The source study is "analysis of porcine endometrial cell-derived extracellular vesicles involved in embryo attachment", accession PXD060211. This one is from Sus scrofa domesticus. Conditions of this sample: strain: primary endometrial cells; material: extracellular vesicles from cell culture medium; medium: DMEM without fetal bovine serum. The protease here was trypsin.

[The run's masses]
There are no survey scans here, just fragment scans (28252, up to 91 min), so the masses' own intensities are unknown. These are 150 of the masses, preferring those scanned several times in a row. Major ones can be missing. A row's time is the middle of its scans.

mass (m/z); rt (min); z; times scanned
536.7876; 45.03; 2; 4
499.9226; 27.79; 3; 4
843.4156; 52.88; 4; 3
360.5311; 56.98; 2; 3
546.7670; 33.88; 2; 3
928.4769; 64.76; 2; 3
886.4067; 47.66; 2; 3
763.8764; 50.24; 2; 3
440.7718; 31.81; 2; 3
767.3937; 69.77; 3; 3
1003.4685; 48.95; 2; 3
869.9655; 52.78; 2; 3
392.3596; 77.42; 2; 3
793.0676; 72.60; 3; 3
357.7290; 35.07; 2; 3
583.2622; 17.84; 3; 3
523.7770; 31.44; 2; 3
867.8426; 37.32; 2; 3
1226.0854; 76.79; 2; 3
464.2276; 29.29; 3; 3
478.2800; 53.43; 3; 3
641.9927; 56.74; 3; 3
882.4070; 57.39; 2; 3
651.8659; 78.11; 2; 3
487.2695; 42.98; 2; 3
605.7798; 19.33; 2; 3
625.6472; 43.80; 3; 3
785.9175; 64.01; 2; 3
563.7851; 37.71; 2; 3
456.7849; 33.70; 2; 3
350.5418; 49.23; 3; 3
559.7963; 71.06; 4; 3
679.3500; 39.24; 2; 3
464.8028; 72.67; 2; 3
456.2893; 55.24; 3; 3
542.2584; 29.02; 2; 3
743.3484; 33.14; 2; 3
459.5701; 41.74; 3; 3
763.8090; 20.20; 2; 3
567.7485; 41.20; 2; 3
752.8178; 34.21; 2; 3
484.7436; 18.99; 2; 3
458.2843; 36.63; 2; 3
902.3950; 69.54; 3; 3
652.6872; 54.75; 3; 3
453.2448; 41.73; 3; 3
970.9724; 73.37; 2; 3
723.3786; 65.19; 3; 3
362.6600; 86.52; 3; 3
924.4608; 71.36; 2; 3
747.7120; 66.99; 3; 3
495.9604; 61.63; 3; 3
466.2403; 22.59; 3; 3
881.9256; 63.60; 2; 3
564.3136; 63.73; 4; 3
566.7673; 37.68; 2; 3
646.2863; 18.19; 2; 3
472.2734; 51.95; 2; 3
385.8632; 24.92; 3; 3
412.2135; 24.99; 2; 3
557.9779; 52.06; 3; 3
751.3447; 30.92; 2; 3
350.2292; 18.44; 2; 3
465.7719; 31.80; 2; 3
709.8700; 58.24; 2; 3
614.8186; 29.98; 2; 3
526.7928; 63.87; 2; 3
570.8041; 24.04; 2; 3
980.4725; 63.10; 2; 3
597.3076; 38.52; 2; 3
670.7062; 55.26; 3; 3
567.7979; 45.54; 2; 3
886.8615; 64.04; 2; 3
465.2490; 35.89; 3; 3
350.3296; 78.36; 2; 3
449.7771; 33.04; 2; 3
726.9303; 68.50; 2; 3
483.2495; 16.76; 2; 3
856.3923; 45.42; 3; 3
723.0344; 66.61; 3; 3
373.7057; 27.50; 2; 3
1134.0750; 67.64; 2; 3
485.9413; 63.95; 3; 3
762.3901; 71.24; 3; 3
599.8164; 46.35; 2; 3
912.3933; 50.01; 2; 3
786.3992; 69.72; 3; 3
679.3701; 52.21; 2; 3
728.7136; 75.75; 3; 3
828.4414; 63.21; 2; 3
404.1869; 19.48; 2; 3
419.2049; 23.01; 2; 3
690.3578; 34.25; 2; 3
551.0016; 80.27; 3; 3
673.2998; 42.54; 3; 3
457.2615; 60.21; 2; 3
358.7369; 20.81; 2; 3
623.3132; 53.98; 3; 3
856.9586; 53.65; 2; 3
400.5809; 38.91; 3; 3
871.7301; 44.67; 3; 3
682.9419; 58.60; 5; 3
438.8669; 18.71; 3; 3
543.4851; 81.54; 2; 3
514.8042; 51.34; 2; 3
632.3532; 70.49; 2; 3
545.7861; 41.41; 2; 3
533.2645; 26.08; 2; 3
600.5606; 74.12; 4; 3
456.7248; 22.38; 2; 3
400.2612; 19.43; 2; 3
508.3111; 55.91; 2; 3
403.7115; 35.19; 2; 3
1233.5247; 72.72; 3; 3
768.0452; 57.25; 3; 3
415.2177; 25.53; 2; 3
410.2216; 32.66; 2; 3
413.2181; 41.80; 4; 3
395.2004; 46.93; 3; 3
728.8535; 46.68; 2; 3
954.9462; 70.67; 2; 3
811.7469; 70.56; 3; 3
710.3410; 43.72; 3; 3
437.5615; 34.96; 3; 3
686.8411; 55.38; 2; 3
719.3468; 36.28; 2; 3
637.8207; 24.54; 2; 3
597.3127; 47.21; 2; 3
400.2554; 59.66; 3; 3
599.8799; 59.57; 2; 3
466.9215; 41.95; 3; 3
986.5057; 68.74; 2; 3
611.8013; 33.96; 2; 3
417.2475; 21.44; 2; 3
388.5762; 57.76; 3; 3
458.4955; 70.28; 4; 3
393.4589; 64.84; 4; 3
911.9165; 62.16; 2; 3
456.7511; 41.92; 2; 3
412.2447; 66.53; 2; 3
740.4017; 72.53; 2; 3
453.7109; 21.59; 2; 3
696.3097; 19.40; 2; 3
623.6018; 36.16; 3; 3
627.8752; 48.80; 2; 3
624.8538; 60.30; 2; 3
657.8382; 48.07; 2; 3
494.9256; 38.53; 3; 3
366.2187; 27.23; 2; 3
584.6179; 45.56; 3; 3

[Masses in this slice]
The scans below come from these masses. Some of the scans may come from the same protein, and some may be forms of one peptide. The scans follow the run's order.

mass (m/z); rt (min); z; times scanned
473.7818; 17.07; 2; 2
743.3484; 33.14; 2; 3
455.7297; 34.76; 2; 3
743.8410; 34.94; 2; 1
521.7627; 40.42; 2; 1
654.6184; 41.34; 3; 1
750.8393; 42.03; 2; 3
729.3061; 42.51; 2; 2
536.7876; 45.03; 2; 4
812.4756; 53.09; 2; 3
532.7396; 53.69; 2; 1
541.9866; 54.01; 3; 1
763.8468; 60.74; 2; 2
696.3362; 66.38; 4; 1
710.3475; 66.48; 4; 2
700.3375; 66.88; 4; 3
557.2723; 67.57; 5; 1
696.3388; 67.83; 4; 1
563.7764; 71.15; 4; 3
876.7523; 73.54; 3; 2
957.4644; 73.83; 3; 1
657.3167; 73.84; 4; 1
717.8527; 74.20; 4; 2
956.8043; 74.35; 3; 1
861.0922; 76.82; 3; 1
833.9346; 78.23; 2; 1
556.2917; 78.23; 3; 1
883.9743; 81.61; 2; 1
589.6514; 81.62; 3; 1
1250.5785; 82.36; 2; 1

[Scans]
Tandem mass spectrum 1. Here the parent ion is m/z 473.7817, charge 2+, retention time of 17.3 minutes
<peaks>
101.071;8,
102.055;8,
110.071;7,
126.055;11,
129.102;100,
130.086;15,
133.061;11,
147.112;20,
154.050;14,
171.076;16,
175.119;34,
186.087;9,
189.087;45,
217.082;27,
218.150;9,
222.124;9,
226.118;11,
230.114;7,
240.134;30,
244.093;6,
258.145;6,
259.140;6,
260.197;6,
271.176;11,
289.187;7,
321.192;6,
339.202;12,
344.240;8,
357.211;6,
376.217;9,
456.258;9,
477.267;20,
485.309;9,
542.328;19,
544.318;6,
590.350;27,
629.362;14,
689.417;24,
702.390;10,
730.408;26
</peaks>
Matched peaks:
y1	147.112
y2	218.150
y3	289.187
y4	376.217
y5	477.267
y6	590.350
y7	689.417
b2	258.145
b3	357.211
y1-H2O	129.102
y1-NH3	130.086
y3-H2O	271.176
b2-H2O	240.134
b3-H2O	339.202
a1	102.055
SAA internal	230.114
Plausible peptides: {"EKVLTSAAK": 0.99}
Source protein: Albumin (ALB, P08835)

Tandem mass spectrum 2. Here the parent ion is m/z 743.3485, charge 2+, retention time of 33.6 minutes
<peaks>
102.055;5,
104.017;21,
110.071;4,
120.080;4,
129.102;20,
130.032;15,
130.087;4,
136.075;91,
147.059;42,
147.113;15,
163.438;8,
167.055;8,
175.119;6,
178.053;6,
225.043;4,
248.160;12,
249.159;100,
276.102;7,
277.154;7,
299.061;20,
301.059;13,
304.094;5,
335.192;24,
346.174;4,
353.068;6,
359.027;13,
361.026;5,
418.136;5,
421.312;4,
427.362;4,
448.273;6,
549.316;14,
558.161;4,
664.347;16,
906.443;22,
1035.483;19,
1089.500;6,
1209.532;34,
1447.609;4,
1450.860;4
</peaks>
Matched peaks:
y1	147.113
y2	248.160
y3	335.192
y4	448.273
y5	549.316
y6	664.347
y8	906.443
y9	1035.483
y10	1209.532
b2	277.154
y1-H2O	129.102
y1-NH3	130.087
a2	249.159
C[+71.0371]E internal	304.094
C[+71.0371]EN internal	418.136
imm(E)	102.055
imm(Y)	136.075
Plausible peptides: {"YIC[+71.0371]ENQDTISTK": 0.90}
Source protein: Albumin (ALB, P08835)

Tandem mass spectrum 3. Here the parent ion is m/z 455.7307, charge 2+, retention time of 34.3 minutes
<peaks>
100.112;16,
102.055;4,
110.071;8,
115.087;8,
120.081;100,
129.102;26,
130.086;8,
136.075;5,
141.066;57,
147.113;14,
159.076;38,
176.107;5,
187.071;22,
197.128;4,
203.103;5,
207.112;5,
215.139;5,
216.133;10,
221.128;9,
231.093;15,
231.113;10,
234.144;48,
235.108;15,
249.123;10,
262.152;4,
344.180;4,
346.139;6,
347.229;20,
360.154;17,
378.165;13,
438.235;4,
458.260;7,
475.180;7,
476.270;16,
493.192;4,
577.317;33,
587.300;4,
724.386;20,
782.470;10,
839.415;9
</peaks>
Matched peaks:
y1	147.113
y2	234.144
y3	347.229
y4	476.270
y5	577.317
y6	724.386
y7	839.415
b2	187.071
y1-H2O	129.102
y1-NH3	130.086
y2-H2O	216.133
y4-H2O	458.260
a2	159.076
FT-CO internal	221.128
FT-H2O internal	231.113
FT internal	249.123
TEI internal	344.180
FTE-H2O internal	360.154
FTE internal	378.165
DFTE internal	493.192
imm(E)	102.055
imm(F)	120.081
Plausible peptides: {"ADFTEISK": 0.99}
Source protein: Albumin (ALB, P08835)

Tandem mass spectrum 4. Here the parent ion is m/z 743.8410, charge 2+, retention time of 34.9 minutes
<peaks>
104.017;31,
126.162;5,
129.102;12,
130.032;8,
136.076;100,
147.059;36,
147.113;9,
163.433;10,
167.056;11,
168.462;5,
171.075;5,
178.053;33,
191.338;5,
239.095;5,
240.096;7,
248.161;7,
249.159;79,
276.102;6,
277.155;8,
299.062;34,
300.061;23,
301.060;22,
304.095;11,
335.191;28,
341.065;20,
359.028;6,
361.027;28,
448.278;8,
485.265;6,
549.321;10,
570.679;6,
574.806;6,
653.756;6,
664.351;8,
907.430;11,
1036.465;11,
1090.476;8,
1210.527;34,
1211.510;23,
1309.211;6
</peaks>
Compared with scan 2, the neutral mass is about 0.99 Da heavier. Recurring here: scan 2's b2, y1, y2, y3, y4, y5 and y6. Shifted by that mass: that scan's y8 to 907.430, y9 to 1036.465, y10 to 1210.527.
Matched peaks:
y1	147.113
y2	248.161
y3	335.191
y4	448.278
y5	549.321
y6	664.351
y8	907.430
y9	1036.465
y10	1210.527
b2	277.155
y1-H2O	129.102
a2	249.159
C[+71.0371]E-CO internal	276.102
C[+71.0371]E internal	304.095
imm(Y)	136.076
Plausible peptides: {"YIC[+71.0371]EN[+0.9840]QDTISTK": 0.75, "YIC[+71.0371]ENQ[+0.9840]DTISTK": 0.10}
Localization is not certain.
Source protein: Albumin (ALB, P08835)

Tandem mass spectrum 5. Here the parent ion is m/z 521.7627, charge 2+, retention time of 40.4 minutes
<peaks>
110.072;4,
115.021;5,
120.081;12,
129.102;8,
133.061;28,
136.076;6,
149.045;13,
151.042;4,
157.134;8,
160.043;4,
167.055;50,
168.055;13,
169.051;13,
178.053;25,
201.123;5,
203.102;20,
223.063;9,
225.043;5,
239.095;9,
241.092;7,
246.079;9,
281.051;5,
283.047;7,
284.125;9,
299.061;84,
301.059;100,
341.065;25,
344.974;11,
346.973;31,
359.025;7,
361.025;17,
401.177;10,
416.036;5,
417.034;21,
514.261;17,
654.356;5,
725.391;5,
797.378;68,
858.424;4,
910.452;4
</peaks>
Matched peaks:
y1	133.061
b3	401.177
b4	514.261
b7	797.378
b8	910.452
Plausible peptides: {"RDELPADLN": 0.95}
Source protein: Albumin (ALB, P08835)

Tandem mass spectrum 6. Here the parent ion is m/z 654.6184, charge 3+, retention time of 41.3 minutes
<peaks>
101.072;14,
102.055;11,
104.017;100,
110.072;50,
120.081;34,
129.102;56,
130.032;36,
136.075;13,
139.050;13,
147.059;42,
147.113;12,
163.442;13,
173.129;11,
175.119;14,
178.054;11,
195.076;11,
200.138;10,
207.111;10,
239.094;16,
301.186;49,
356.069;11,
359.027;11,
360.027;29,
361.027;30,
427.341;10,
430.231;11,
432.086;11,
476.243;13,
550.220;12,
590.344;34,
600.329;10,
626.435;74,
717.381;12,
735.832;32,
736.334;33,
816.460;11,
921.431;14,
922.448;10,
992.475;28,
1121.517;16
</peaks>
Matched peaks:
y1	147.113
y3	301.186
y4	430.231
y6	600.329
y8	921.431
y9	992.475
y10	1121.517
y13 2+	735.832
y1-H2O	129.102
a1	147.059
PDHEA internal	550.220
imm(E)	102.055
imm(H)	110.072
imm(F)	120.081
y13 2+ isotope	736.334
Plausible peptides: {"C[+71.0371]C[+71.0371]AAPDHEAC[+71.0371]FAVEGPK isolated at M+1": 0.90}
Source protein: Albumin (ALB, P08835)

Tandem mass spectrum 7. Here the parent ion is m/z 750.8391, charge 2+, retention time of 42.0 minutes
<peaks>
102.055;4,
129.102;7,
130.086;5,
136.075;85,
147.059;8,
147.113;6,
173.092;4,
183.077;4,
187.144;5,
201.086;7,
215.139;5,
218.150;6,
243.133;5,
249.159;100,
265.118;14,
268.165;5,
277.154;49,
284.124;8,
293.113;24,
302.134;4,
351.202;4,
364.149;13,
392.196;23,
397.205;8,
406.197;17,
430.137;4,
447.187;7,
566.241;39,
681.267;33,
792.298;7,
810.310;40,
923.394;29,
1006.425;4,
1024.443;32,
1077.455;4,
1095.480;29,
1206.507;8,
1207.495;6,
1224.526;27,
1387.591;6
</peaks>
Matched peaks:
y1	147.113
y2	218.150
y3	392.196
y4	566.241
y5	681.267
y6	810.310
y7	923.394
y8	1024.443
y9	1095.480
y10	1224.526
y11	1387.591
b2	277.154
b3	406.197
y1-H2O	129.102
y1-NH3	130.086
y6-H2O	792.298
y8-H2O	1006.425
y10-H2O	1206.507
y10-NH3	1207.495
a2	249.159
AT internal	173.092
EA-H2O internal	183.077
TL-CO internal	187.144
EA internal	201.086
TL internal	215.139
LE internal	243.133
YE-CO internal	265.118
EAT-H2O internal	284.124
YE internal	293.113
EAT internal	302.134
YEA internal	364.149
imm(E)	102.055
imm(Y)	136.075
Plausible peptides: {"IYEATLEDC[+71.0371]C[+71.0371]AK": 0.45, "LYEATLEDC[+71.0371]C[+71.0371]AK": 0.45}
Mass alone cannot separate the I and L versions.
Source protein: Albumin (ALB, P08835)

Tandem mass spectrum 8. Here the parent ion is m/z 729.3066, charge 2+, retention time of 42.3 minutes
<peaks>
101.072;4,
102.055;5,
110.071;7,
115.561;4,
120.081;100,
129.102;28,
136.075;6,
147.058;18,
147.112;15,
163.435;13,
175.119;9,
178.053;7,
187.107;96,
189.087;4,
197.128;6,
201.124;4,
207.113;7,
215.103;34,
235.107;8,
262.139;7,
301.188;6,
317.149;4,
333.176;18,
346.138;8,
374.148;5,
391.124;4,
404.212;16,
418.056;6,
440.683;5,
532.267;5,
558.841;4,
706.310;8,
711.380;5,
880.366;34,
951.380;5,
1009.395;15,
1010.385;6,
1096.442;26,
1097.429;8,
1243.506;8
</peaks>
Matched peaks:
y1	147.112
y2	262.139
y3	333.176
y4	404.212
y5	532.267
y6	706.310
y7	880.366
y7 2+	440.683
y8	1009.395
y9	1096.442
y10	1243.506
b2	215.103
y1-H2O	129.102
a2	187.107
FS-CO internal	207.113
FS internal	235.107
C[+71.0371]QA internal	374.148
SEC[+71.0371] internal	391.124
imm(Q)	101.072
imm(E)	102.055
imm(F)	120.081
Plausible peptides: {"DVFSEC[+71.0371]C[+71.0371]QAADK": 0.90}
Source protein: Albumin (ALB, P08835)

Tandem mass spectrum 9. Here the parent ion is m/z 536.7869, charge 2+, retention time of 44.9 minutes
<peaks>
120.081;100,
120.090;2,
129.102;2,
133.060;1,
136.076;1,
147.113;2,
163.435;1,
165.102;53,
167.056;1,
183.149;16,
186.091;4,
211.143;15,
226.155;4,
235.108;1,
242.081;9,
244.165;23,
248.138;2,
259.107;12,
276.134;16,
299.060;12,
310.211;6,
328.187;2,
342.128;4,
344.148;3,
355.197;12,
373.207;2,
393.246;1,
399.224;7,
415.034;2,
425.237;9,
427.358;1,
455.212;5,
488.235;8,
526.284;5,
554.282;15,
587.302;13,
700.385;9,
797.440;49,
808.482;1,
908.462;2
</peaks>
Matched peaks:
y1	147.113
y2	244.165
y3	373.207
y4	488.235
y5	587.302
y6	700.385
y7	797.440
y7 2+	399.224
b2	276.134
y1-H2O	129.102
y2-H2O	226.155
y3-H2O	355.197
b2-NH3	259.107
a2	248.138
PL-CO internal	183.149
PL internal	211.143
PLV internal	310.211
LVD internal	328.187
DEP internal	342.128
PLVD internal	425.237
PLVDE internal	554.282
imm(F)	120.081
Plausible peptides: {"FQPLVDEPK": 0.99}
Source protein: Albumin (ALB, P08835)

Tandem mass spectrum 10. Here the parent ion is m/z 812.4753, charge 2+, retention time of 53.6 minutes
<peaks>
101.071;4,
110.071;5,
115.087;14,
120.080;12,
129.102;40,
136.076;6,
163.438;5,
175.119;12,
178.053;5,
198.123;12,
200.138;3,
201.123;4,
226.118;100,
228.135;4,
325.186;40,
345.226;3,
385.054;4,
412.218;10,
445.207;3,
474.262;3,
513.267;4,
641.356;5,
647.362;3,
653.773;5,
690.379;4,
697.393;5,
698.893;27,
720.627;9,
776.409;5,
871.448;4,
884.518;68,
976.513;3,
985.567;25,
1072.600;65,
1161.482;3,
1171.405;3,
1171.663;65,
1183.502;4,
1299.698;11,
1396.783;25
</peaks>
Matched peaks:
y1	175.119
y3	345.226
y4	474.262
y8	884.518
y9	985.567
y10	1072.600
y11	1171.663
y13	1396.783
y13 2+	698.893
y12-H2O 2+	641.356
y13-NH3 2+	690.379
PQ-CO internal	198.123
QV-CO internal	200.138
PQ internal	226.118
QV internal	228.135
VPQ internal	325.186
PQVS internal	412.218
PQVST internal	513.267
imm(Q)	101.071
Plausible peptides: {"KVPQVSTPTLVEVAR": 0.99}
Source protein: Albumin (ALB, P08835)

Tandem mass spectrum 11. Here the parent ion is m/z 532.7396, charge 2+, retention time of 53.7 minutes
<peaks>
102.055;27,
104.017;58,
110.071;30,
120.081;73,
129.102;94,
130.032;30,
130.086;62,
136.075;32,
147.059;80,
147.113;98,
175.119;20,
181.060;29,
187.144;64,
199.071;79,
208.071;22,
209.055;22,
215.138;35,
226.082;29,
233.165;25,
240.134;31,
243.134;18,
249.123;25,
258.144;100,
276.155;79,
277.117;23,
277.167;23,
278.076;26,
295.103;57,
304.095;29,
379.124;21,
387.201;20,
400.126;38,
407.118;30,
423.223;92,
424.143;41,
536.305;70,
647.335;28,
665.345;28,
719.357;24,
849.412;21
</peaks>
Matched peaks:
y1	147.113
y2	276.155
y3	423.223
y4	536.305
y5	665.345
b2	226.082
b3	400.126
y1-H2O	129.102
y1-NH3	130.086
y2-H2O	258.144
y5-H2O	647.335
b2-H2O	208.071
b2-NH3	209.055
EL-CO internal	215.138
EL internal	243.134
FE-CO internal	249.123
FE internal	277.117
C[+71.0371]E internal	304.095
imm(E)	102.055
imm(F)	120.081
Plausible peptides: {"[-17.0265]-QNC[+71.0371]ELFEK": 0.90}
Source protein: Albumin (ALB, P08835)

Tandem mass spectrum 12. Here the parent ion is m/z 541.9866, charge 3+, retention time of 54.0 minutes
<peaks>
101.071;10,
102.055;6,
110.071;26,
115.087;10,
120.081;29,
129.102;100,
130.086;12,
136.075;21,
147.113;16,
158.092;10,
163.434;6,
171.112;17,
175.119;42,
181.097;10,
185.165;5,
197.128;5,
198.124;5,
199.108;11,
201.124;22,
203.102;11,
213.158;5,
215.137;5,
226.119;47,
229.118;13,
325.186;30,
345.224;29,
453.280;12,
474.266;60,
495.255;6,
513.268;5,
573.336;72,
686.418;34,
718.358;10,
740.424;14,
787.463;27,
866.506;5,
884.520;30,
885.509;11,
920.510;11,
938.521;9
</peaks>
The same neutral mass as scan 10, in a different charge state and at about the same time. Recurring here: scan 10's y1, y3, y4 and y8.
Matched peaks:
y1	175.119
y3	345.224
y4	474.266
y5	573.336
y6	686.418
y7	787.463
y8	884.520
b4	453.280
b7	740.424
b9	938.521
y1-NH3	158.092
y8-H2O	866.506
b9-H2O	920.510
VA internal	171.112
TP-H2O internal	181.097
LV-CO internal	185.165
VP internal	197.128
PQ-CO internal	198.124
TP internal	199.108
VE-CO internal	201.124
LV internal	213.158
TL internal	215.137
PQ internal	226.119
VE internal	229.118
VPQ internal	325.186
PQVST internal	513.268
imm(Q)	101.071
imm(E)	102.055
Plausible peptides: {"KVPQVSTPTLVEVAR": 0.99}
Source protein: Albumin (ALB, P08835)

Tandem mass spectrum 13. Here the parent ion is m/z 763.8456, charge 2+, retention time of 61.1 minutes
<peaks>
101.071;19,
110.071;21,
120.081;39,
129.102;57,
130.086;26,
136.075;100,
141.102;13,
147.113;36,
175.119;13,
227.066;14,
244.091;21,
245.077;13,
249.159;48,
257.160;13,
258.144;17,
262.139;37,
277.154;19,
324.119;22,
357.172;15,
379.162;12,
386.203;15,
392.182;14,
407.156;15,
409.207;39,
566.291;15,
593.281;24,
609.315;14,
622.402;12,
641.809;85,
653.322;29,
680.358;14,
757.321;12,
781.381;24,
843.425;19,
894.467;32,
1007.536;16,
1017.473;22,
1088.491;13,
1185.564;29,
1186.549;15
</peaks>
Matched peaks:
y1	147.113
y2	262.139
y3	409.207
y5	609.315
y6	680.358
y7	843.425
y8	1017.473
y9	1088.491
y10	1185.564
y10 2+	593.281
y11 2+	641.809
b2	245.077
y1-H2O	129.102
y1-NH3	130.086
y3-NH3	392.182
b2-H2O	227.066
b3-H2O	324.119
imm(F)	120.081
imm(Y)	136.075
Plausible peptides: {"EDPPAC[+71.0371]YATVFDK": 0.90}
Source protein: Albumin (ALB, P08835)
Further peaks fit a co-eluting peptide: LYDQLLQSYQQK (2+, m/z 763.90): b2 277.154, y4 566.291, y5 653.322, y6 781.381, y7 894.467

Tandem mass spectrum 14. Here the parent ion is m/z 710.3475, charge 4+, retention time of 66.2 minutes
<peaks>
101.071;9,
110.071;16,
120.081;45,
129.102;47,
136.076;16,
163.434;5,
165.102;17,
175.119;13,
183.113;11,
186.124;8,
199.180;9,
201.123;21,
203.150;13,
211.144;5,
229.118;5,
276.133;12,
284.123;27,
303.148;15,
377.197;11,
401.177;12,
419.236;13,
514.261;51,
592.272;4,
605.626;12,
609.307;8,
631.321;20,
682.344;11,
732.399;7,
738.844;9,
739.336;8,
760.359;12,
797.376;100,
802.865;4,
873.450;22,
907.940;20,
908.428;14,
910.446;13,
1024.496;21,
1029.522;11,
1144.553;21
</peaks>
Matched peaks:
y12 2+	802.865
y14 2+	907.940
y14 3+	605.626
b3	401.177
b4	514.261
b6	682.344
b7	797.376
b8	910.446
b9	1024.496
y1-H2O	129.102
y2-H2O	303.148
b11-NH3 2+	609.307
DL-CO internal	201.123
LP internal	211.144
DL internal	229.118
PAD internal	284.123
PLEHD internal	592.272
PLEHDF internal	739.336
imm(H)	110.071
imm(F)	120.081
Plausible peptides: {"RDELPADLNPLEHDFVEDK[+56.0262]EVC[+71.0371]K": 0.30}
Source protein: Albumin (ALB, P08835), if the peptide is right

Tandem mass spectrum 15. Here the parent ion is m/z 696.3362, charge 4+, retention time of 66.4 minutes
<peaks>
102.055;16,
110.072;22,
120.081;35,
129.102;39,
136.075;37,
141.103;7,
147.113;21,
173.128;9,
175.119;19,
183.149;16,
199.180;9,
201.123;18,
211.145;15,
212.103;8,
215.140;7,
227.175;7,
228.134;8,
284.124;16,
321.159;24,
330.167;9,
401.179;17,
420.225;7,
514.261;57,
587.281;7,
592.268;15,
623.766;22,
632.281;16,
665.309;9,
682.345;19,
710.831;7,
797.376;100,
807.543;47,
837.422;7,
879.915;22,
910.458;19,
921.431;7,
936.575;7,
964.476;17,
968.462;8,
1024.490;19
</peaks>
Compared with scan 5, the neutral mass is about 1739.80 Da heavier. Recurring here: that scan's b3, b4, b7 and b8.
Matched peaks:
y1	147.113
y2	321.159
y3	420.225
y7	921.431
y14 2+	879.915
b3	401.179
b4	514.261
b6	682.345
b7	797.376
b8	910.458
b9	1024.490
y1-H2O	129.102
LP-CO internal	183.149
LP internal	211.145
NP internal	212.103
LN internal	228.134
PAD internal	284.124
PLEHD internal	592.268
imm(E)	102.055
imm(H)	110.072
imm(F)	120.081
Plausible peptides: {"RDELPADLNPLEHDFVEDKEVC[+71.0371]K": 0.90}
Source protein: Albumin (ALB, P08835)

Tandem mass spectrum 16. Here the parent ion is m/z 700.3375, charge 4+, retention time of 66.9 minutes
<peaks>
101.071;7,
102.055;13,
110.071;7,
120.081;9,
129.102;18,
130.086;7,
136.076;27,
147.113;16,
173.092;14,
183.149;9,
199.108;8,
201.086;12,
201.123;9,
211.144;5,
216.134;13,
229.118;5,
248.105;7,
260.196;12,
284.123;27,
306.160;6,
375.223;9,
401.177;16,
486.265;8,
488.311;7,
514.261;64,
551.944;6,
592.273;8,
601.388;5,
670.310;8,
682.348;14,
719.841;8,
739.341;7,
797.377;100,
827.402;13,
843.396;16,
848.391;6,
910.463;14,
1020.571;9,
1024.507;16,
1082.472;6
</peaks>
Matched peaks:
y1	147.113
b3	401.177
b4	514.261
b5 2+	306.160
b6	682.348
b7	797.377
b8	910.463
b9	1024.507
y1-H2O	129.102
y1-NH3	130.086
a4	486.265
LP-CO internal	183.149
DL-CO internal	201.123
LP internal	211.144
DL internal	229.118
PAD internal	284.123
imm(E)	102.055
imm(H)	110.071
imm(F)	120.081
Plausible peptides: {"RDELPADLNPLEH[+15.9949]DFVEDKEVC[+71.0371]K": 0.25, "RDELPADLNP[+15.9949]LEHDFVEDKEVC[+71.0371]K": 0.10}
Localization is not certain.
Source protein: Albumin (ALB, P08835), if the peptide is right

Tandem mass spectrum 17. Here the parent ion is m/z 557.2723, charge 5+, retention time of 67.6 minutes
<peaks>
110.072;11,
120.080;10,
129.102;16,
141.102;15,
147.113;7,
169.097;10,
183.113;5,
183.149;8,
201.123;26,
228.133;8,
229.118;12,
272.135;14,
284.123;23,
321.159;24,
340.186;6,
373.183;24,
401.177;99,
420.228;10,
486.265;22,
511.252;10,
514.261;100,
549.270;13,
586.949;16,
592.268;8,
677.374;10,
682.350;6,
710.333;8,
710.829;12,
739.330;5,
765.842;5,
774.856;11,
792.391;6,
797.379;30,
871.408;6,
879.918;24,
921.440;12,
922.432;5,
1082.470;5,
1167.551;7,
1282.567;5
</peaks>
Same neutral mass as scan 15, at another charge. The peaks in common include that scan's b4, b6, b7, y1, y2, y3, y7 and y14 2+.
Matched peaks:
y1	147.113
y2	321.159
y3	420.228
y4	549.270
y6	792.391
y7	921.440
y11 2+	710.333
y12 2+	774.856
y14 2+	879.918
y14 3+	586.949
b2	272.135
b3	401.177
b4	514.261
b6	682.350
b7	797.379
y1-H2O	129.102
y12-H2O 2+	765.842
y14-NH3 2+	871.408
a3	373.183
a4	486.265
PA-CO internal	141.102
PA internal	169.097
DL-CO internal	201.123
LN internal	228.133
DL internal	229.118
PAD internal	284.123
ELP internal	340.186
PADLN internal	511.252
PLEHD internal	592.268
imm(H)	110.072
imm(F)	120.080
y11 2+ isotope	710.829
Plausible peptides: {"RDELPADLNPLEHDFVEDKEVC[+71.0371]K": 0.90}
Source protein: Albumin (ALB, P08835)

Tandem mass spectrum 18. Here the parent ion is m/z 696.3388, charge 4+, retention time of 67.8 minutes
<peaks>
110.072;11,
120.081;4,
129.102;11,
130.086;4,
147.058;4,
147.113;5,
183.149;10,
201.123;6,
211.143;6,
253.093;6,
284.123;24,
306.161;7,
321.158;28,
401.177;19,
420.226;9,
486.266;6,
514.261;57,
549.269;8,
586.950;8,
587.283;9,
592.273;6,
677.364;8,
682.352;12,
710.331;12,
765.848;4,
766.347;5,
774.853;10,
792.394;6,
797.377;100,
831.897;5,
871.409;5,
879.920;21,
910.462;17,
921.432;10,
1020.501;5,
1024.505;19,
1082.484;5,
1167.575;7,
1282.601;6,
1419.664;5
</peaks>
The same neutral mass as scan 17, at another charge and at about the same time. Shared peaks include scan 17's y3, y4, y6, y7, y11 2+, y12 2+, y14 2+ and y14 3+.
Matched peaks:
y1	147.113
y2	321.158
y3	420.226
y4	549.269
y5	677.364
y6	792.394
y7	921.432
y8	1020.501
y9	1167.575
y10	1282.601
y11	1419.664
y11 2+	710.331
y12 2+	774.853
y14 2+	879.920
y14 3+	586.950
b3	401.177
b4	514.261
b5 2+	306.161
b6	682.352
b7	797.377
b8	910.462
b9	1024.505
y1-H2O	129.102
y1-NH3	130.086
y12-H2O 2+	765.848
y12-NH3 2+	766.347
y14-NH3 2+	871.409
a4	486.266
LP-CO internal	183.149
LP internal	211.143
HD internal	253.093
PAD internal	284.123
PLEHD internal	592.273
imm(H)	110.072
imm(F)	120.081
y14 3+ isotope	587.283
Plausible peptides: {"RDELPADLNPLEHDFVEDKEVC[+71.0371]K": 0.90}
Source protein: Albumin (ALB, P08835)

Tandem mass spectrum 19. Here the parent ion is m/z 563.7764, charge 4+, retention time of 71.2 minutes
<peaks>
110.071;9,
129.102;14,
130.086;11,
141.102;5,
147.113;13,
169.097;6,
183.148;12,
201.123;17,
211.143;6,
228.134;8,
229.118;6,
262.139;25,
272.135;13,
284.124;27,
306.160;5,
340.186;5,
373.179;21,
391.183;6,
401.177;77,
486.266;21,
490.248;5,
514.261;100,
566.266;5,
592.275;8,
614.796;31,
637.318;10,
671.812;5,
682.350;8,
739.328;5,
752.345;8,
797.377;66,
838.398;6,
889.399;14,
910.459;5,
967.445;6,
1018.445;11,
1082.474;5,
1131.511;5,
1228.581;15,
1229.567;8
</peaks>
Relative to scan 5, the neutral mass is about 1209.57 Da heavier. The peaks in common include scan 5's b3, b4, b7 and b8.
Matched peaks:
y1	147.113
y2	262.139
y3	391.183
y4	490.248
y5	637.318
y6	752.345
y7	889.399
y8	1018.445
y9 2+	566.266
y10	1228.581
y10 2+	614.796
y11 2+	671.812
b2	272.135
b3	401.177
b4	514.261
b5 2+	306.160
b6	682.350
b7	797.377
b8	910.459
y1-H2O	129.102
y1-NH3	130.086
a3	373.179
a4	486.266
PA-CO internal	141.102
PA internal	169.097
LP-CO internal	183.148
DL-CO internal	201.123
LP internal	211.143
LN internal	228.134
DL internal	229.118
PAD internal	284.124
ELP internal	340.186
PLEHD internal	592.275
imm(H)	110.071
Plausible peptides: {"RDELPADLNPLEHDFVEDK": 0.99}
Source protein: Albumin (ALB, P08835)

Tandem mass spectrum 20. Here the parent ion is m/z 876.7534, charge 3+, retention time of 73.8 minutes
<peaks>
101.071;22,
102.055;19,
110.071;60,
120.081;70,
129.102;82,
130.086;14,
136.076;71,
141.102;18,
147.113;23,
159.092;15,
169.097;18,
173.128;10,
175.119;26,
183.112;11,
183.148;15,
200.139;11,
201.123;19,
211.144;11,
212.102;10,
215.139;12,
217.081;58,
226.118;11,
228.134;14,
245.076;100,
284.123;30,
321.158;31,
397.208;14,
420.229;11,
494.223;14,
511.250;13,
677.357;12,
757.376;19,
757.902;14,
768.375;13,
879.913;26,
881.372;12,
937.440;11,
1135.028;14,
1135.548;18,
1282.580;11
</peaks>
Matched peaks:
y1	147.113
y2	321.158
y3	420.229
y5	677.357
y10	1282.580
y14 2+	879.913
y19 2+	1135.028
b2	245.076
y1-H2O	129.102
y1-NH3	130.086
a2	217.081
PA-CO internal	141.102
PA internal	169.097
LP-CO internal	183.148
LN-CO internal	200.139
LP internal	211.144
NP internal	212.102
LN internal	228.134
PAD internal	284.123
LPAD internal	397.208
PADLN internal	511.250
imm(E)	102.055
imm(H)	110.071
imm(F)	120.081
Plausible peptides: {"DELPADLNPLEHDFVEDKEVC[+71.0371]K isolated at M+2": 0.90}
Source protein: Albumin (ALB, P08835)

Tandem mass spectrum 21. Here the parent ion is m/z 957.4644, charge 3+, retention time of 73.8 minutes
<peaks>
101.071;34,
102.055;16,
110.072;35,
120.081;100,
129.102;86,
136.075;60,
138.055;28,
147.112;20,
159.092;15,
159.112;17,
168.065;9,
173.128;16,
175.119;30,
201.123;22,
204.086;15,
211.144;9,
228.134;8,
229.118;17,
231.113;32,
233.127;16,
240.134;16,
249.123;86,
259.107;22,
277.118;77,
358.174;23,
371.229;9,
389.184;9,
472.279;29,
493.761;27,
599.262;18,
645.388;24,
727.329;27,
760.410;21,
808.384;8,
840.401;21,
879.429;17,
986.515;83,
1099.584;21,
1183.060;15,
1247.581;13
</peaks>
Matched peaks:
y1	147.112
y5	645.388
y6	760.410
y8	986.515
y8 2+	493.761
y9	1099.584
b2	277.118
y1-H2O	129.102
y3-NH3	371.229
b2-H2O	259.107
b3-H2O	358.174
a1	102.055
a2	249.123
VE-CO internal	201.123
LP internal	211.144
VE internal	229.118
LC[+71.0371]T internal	389.184
PEDEK internal	599.262
PEDEKQ internal	727.329
imm(Q)	101.071
imm(H)	110.072
imm(F)	120.081
Plausible peptides: {"EFVEGTFTFHADLC[+71.0371]TLPEDEKQIK isolated at M+2": 0.90}
Source protein: Albumin (ALB, P08835)

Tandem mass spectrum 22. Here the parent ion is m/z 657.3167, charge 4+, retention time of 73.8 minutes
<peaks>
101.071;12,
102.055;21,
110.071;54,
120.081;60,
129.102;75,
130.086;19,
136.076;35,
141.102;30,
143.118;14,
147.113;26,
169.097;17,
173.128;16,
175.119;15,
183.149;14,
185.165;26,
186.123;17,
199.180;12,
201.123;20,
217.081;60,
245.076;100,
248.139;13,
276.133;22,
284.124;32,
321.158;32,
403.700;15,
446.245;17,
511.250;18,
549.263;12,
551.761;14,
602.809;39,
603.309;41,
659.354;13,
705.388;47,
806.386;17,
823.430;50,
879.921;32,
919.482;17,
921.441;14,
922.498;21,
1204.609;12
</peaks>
Against scan 15, this peptide measures about 156.08 Da lighter. The peaks in common include scan 15's y1, y2, y7 and y14 2+.
Matched peaks:
y1	147.113
y2	321.158
y7	921.441
y14 2+	879.921
b2	245.076
y1-H2O	129.102
y1-NH3	130.086
y5-H2O	659.354
a2	217.081
PAD internal	284.124
PADLN internal	511.250
imm(E)	102.055
imm(H)	110.071
imm(F)	120.081
Plausible peptides: {"DELPADLNPLEHDFVEDKEVC[+71.0371]K": 0.90}
Source protein: Albumin (ALB, P08835)

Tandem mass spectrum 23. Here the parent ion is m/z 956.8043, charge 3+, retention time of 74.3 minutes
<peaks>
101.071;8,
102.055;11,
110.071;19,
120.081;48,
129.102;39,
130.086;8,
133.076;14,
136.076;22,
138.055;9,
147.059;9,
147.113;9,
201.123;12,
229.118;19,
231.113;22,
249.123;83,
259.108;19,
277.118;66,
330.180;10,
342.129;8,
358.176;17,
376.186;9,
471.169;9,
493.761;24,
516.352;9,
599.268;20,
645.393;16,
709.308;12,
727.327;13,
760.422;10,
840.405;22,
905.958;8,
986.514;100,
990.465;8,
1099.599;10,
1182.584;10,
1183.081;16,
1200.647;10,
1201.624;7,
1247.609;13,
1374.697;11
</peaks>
Matched peaks:
y1	147.113
y4	516.352
y5	645.393
y6	760.422
y8	986.514
y8 2+	493.761
y9	1099.599
y10	1200.647
y11	1374.697
y15 2+	905.958
y20 2+	1182.584
b2	277.118
b3	376.186
b17 2+	990.465
y1-H2O	129.102
y1-NH3	130.086
b2-H2O	259.108
b3-H2O	358.176
a1	102.055
a2	249.123
VE-CO internal	201.123
VE internal	229.118
PED internal	342.129
PEDE internal	471.169
PEDEK internal	599.268
PEDEKQ internal	727.327
imm(Q)	101.071
imm(H)	110.071
imm(F)	120.081
y20 2+ isotope	1183.081
Plausible peptides: {"EFVEGTFTFHADLC[+71.0371]TLPEDEKQIK": 0.90}
Source protein: Albumin (ALB, P08835)

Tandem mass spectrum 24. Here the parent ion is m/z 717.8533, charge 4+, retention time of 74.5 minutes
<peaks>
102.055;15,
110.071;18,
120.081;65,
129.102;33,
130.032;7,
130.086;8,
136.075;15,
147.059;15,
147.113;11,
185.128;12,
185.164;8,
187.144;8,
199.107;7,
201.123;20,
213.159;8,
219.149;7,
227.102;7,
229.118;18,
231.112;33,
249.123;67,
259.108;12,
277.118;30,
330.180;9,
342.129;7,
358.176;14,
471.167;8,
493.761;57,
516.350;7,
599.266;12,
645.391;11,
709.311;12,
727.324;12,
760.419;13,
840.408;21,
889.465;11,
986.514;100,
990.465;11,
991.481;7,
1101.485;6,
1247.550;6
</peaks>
The same neutral mass as scan 23, at another charge and at about the same time. Recurring here: scan 23's b2, b17 2+, y1, y4, y5, y6, y8 and y8 2+.
Matched peaks:
y1	147.113
y4	516.350
y5	645.391
y6	760.419
y7	889.465
y8	986.514
y8 2+	493.761
b2	277.118
b17 2+	990.465
y1-H2O	129.102
y1-NH3	130.086
b2-H2O	259.108
b3-H2O	358.176
a1	102.055
a2	249.123
PE-CO internal	199.107
VE-CO internal	201.123
PE internal	227.102
VE internal	229.118
PED internal	342.129
PEDEK internal	599.266
PEDEKQ internal	727.324
imm(H)	110.071
imm(F)	120.081
Plausible peptides: {"EFVEGTFTFHADLC[+71.0371]TLPEDEKQIK": 0.90}
Source protein: Albumin (ALB, P08835)

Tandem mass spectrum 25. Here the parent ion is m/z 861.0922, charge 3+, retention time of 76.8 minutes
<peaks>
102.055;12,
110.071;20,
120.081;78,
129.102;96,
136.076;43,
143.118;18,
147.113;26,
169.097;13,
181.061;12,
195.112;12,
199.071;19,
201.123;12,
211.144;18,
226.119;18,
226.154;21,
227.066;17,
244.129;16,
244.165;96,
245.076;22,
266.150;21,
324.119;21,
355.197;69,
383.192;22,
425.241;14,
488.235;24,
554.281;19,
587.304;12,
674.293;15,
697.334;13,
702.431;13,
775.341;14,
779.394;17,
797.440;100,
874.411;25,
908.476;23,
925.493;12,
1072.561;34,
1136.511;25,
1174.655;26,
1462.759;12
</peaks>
Matched peaks:
y1	147.113
y2	244.165
y4	488.235
y5	587.304
y7	797.440
y8	925.493
y9	1072.561
y12	1462.759
y20 3+	779.394
b2	245.076
y1-H2O	129.102
y2-H2O	226.154
y3-H2O	355.197
y8-NH3	908.476
b2-H2O	227.066
b3-H2O	324.119
a1	102.055
PA internal	169.097
PP internal	195.112
TV internal	201.123
PL internal	211.144
QP internal	226.119
DK internal	244.129
PPA internal	266.150
PLVD internal	425.241
PLVDE internal	554.281
PPAC[+71.0371]YA internal	674.293
imm(F)	120.081
imm(Y)	136.076
Plausible peptides: {"EDPPAC[+71.0371]YATVFDKFQPLVDEPK isolated at M+1": 0.90}
Source protein: Albumin (ALB, P08835)

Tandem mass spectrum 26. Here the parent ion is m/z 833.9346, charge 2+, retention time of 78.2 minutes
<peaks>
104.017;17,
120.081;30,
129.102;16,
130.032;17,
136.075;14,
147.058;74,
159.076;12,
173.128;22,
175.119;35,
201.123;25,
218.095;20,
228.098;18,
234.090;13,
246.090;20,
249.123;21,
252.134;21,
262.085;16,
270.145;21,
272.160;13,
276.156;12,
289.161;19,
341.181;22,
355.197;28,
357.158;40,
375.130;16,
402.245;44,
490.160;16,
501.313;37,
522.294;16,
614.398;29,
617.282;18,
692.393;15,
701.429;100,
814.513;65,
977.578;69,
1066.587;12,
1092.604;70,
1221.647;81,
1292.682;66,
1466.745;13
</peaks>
Matched peaks:
y1	175.119
y2	289.161
y3	402.245
y4	501.313
y5	614.398
y6	701.429
y7	814.513
y8	977.578
y9	1092.604
y10	1221.647
y11	1292.682
b2	201.123
b3-H2O	357.158
a2	173.128
C[+71.0371]A-CO internal	218.095
SC[+71.0371]-CO internal	234.090
C[+71.0371]A internal	246.090
SC[+71.0371] internal	262.085
C[+71.0371]AE internal	375.130
C[+71.0371]AED internal	490.160
imm(Y)	136.075
Plausible peptides: {"LSC[+71.0371]AEDYLSLVLNR": 0.90}
Source protein: Albumin (ALB, P08835)

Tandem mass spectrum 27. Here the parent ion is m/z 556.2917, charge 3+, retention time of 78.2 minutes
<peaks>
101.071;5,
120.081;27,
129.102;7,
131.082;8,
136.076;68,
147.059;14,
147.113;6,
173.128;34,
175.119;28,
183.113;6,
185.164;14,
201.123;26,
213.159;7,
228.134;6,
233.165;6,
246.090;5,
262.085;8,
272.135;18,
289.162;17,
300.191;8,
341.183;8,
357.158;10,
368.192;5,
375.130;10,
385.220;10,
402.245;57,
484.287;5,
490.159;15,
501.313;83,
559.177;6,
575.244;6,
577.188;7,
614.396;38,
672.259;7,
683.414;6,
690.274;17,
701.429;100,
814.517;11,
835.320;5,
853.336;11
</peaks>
Same neutral mass as scan 26, in a different charge state and at about the same time. The peaks in common include that scan's b2, y1, y2, y3, y4, y5, y6 and y7.
Matched peaks:
y1	175.119
y2	289.162
y3	402.245
y4	501.313
y5	614.396
y6	701.429
y7	814.517
b2	201.123
b5	575.244
b6	690.274
b7	853.336
y2-NH3	272.135
y3-NH3	385.220
y4-NH3	484.287
y6-H2O	683.414
b2-H2O	183.113
b3-H2O	357.158
b6-H2O	672.259
b7-H2O	835.320
a2	173.128
LV-CO internal	185.164
LV internal	213.159
LN internal	228.134
C[+71.0371]A internal	246.090
SC[+71.0371] internal	262.085
SLV internal	300.191
C[+71.0371]AE internal	375.130
C[+71.0371]AED internal	490.159
imm(Y)	136.076
Plausible peptides: {"LSC[+71.0371]AEDYLSLVLNR": 0.90}
Source protein: Albumin (ALB, P08835)

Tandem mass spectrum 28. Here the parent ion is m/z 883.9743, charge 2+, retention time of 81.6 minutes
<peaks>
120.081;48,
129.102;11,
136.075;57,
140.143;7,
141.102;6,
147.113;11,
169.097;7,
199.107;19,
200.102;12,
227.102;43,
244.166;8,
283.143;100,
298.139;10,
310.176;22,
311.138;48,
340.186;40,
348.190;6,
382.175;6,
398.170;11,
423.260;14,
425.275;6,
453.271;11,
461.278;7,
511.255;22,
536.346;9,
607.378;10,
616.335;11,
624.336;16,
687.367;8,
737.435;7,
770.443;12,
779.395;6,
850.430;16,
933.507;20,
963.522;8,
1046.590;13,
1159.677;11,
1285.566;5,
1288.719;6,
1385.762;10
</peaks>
Matched peaks:
y1	147.113
y2	310.176
y3	423.260
y4	536.346
y5	607.378
y6	770.443
y7	933.507
y8	1046.590
y9	1159.677
y10	1288.719
y11	1385.762
b2	311.138
b3	382.175
y1-H2O	129.102
a2	283.143
AP-CO internal	141.102
AP internal	169.097
PE-CO internal	199.107
PE internal	227.102
APE internal	298.139
PEL internal	340.186
YAI internal	348.190
YYA internal	398.170
PELL internal	453.271
YAII internal	461.278
LYYA internal	511.255
PELLY internal	616.335
PELLYY internal	779.395
imm(F)	120.081
imm(Y)	136.075
Plausible peptides: {"FYAPELLYYAIIYK": 0.99}
Source protein: Albumin (ALB, P08835)

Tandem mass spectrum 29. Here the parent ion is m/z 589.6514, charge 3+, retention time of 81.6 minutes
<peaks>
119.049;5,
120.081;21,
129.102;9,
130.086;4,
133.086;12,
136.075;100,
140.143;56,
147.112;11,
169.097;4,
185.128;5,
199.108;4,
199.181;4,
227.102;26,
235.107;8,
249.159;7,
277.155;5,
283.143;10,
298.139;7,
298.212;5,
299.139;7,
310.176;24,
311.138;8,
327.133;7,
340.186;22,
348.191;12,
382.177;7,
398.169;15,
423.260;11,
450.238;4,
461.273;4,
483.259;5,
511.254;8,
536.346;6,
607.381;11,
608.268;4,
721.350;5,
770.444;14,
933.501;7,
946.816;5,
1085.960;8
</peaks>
The same neutral mass as scan 28, in a different charge state and at about the same time. The peaks in common include that scan's b3, y1, y2, y3, y4, y5, y6 and y7.
Matched peaks:
y1	147.112
y2	310.176
y3	423.260
y4	536.346
y5	607.381
y6	770.444
y7	933.501
b2	311.138
b3	382.177
b5	608.268
b6	721.350
y1-H2O	129.102
y1-NH3	130.086
a2	283.143
AP internal	169.097
AI internal	185.128
PE-CO internal	199.108
PE internal	227.102
YA internal	235.107
LY-CO internal	249.159
LY internal	277.155
APE internal	298.139
AII internal	298.212
YY-CO internal	299.139
YY internal	327.133
PEL internal	340.186
YAI internal	348.191
YYA internal	398.169
YAII internal	461.273
LYYA internal	511.254
imm(F)	120.081
imm(Y)	136.075
Plausible peptides: {"FYAPELLYYAIIYK": 0.99}
Source protein: Albumin (ALB, P08835)

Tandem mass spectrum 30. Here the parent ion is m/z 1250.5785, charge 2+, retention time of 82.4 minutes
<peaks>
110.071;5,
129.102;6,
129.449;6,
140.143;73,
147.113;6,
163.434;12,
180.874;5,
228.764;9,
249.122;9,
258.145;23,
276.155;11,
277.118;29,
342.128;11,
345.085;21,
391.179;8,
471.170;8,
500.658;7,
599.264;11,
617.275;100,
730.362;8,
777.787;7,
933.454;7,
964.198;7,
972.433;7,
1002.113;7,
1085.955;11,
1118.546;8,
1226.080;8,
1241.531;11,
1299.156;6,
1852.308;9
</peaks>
Matched peaks:
y1	147.113
y2	276.155
y3	391.179
y5	617.275
y6	730.362
y9	1118.546
b2	277.118
y1-H2O	129.102
y2-H2O	258.145
y5-H2O	599.264
a2	249.122
PED internal	342.128
PEDE internal	471.170
imm(H)	110.071
Plausible peptides: {"EFVEGTFTFHADLC[+71.0371]TLPEDEK isolated at M+1": 0.90}
Source protein: Albumin (ALB, P08835)

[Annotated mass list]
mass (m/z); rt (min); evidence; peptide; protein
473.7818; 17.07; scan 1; EKVLTSAAK; ALB
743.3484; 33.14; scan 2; YIC[+71.0371]ENQDTISTK; ALB
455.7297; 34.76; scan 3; ADFTEISK; ALB
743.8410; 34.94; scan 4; YIC[+71.0371]EN[+0.9840]QDTISTK (site uncertain); ALB
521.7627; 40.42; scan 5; RDELPADLN; ALB
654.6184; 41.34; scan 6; C[+71.0371]C[+71.0371]AAPDHEAC[+71.0371]FAVEGPK isolated at M+1; ALB
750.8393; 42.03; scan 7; IYEATLEDC[+71.0371]C[+71.0371]AK (I or L uncertain); ALB
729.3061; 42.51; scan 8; DVFSEC[+71.0371]C[+71.0371]QAADK; ALB
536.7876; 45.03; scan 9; FQPLVDEPK; ALB
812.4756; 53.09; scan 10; KVPQVSTPTLVEVAR; ALB
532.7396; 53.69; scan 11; [-17.0265]-QNC[+71.0371]ELFEK; ALB
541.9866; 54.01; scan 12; KVPQVSTPTLVEVAR; ALB
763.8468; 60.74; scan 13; EDPPAC[+71.0371]YATVFDK; ALB
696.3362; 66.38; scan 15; RDELPADLNPLEHDFVEDKEVC[+71.0371]K; ALB
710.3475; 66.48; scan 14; RDELPADLNPLEHDFVEDK[+56.0262]EVC[+71.0371]K (only a guess); ALB, if the peptide is right
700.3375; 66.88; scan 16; RDELPADLNPLEH[+15.9949]DFVEDKEVC[+71.0371]K (only a guess); ALB, if the peptide is right
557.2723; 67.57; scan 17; RDELPADLNPLEHDFVEDKEVC[+71.0371]K; ALB
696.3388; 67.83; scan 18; RDELPADLNPLEHDFVEDKEVC[+71.0371]K; ALB
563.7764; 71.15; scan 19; RDELPADLNPLEHDFVEDK; ALB
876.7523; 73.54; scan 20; DELPADLNPLEHDFVEDKEVC[+71.0371]K isolated at M+2; ALB
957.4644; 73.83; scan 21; EFVEGTFTFHADLC[+71.0371]TLPEDEKQIK isolated at M+2; ALB
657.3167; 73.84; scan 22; DELPADLNPLEHDFVEDKEVC[+71.0371]K; ALB
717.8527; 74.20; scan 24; EFVEGTFTFHADLC[+71.0371]TLPEDEKQIK; ALB
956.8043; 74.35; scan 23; EFVEGTFTFHADLC[+71.0371]TLPEDEKQIK; ALB
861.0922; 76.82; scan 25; EDPPAC[+71.0371]YATVFDKFQPLVDEPK isolated at M+1; ALB
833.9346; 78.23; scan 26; LSC[+71.0371]AEDYLSLVLNR; ALB
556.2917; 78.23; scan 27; LSC[+71.0371]AEDYLSLVLNR; ALB
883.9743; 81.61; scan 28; FYAPELLYYAIIYK; ALB
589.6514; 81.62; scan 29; FYAPELLYYAIIYK; ALB
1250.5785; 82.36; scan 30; EFVEGTFTFHADLC[+71.0371]TLPEDEK isolated at M+1; ALB

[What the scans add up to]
- Scans 1, 2, 3, 4, 5, 6, 7, 8, 9, 10, 11, 12, 13, 15, 17, 18, 19, 20, 21, 22, 23, 24, 25, 26, 27, 28, 29 and 30: 19 peptides of Albumin (ALB, P08835). These scans cover residues 172-197, 210-218, 249-256, 286-297, 318-340, 375-408, 413-420, 437-451, 469-482, 524-547 and 581-597 of its 607 residues. Scans 14 and 16 may belong here too.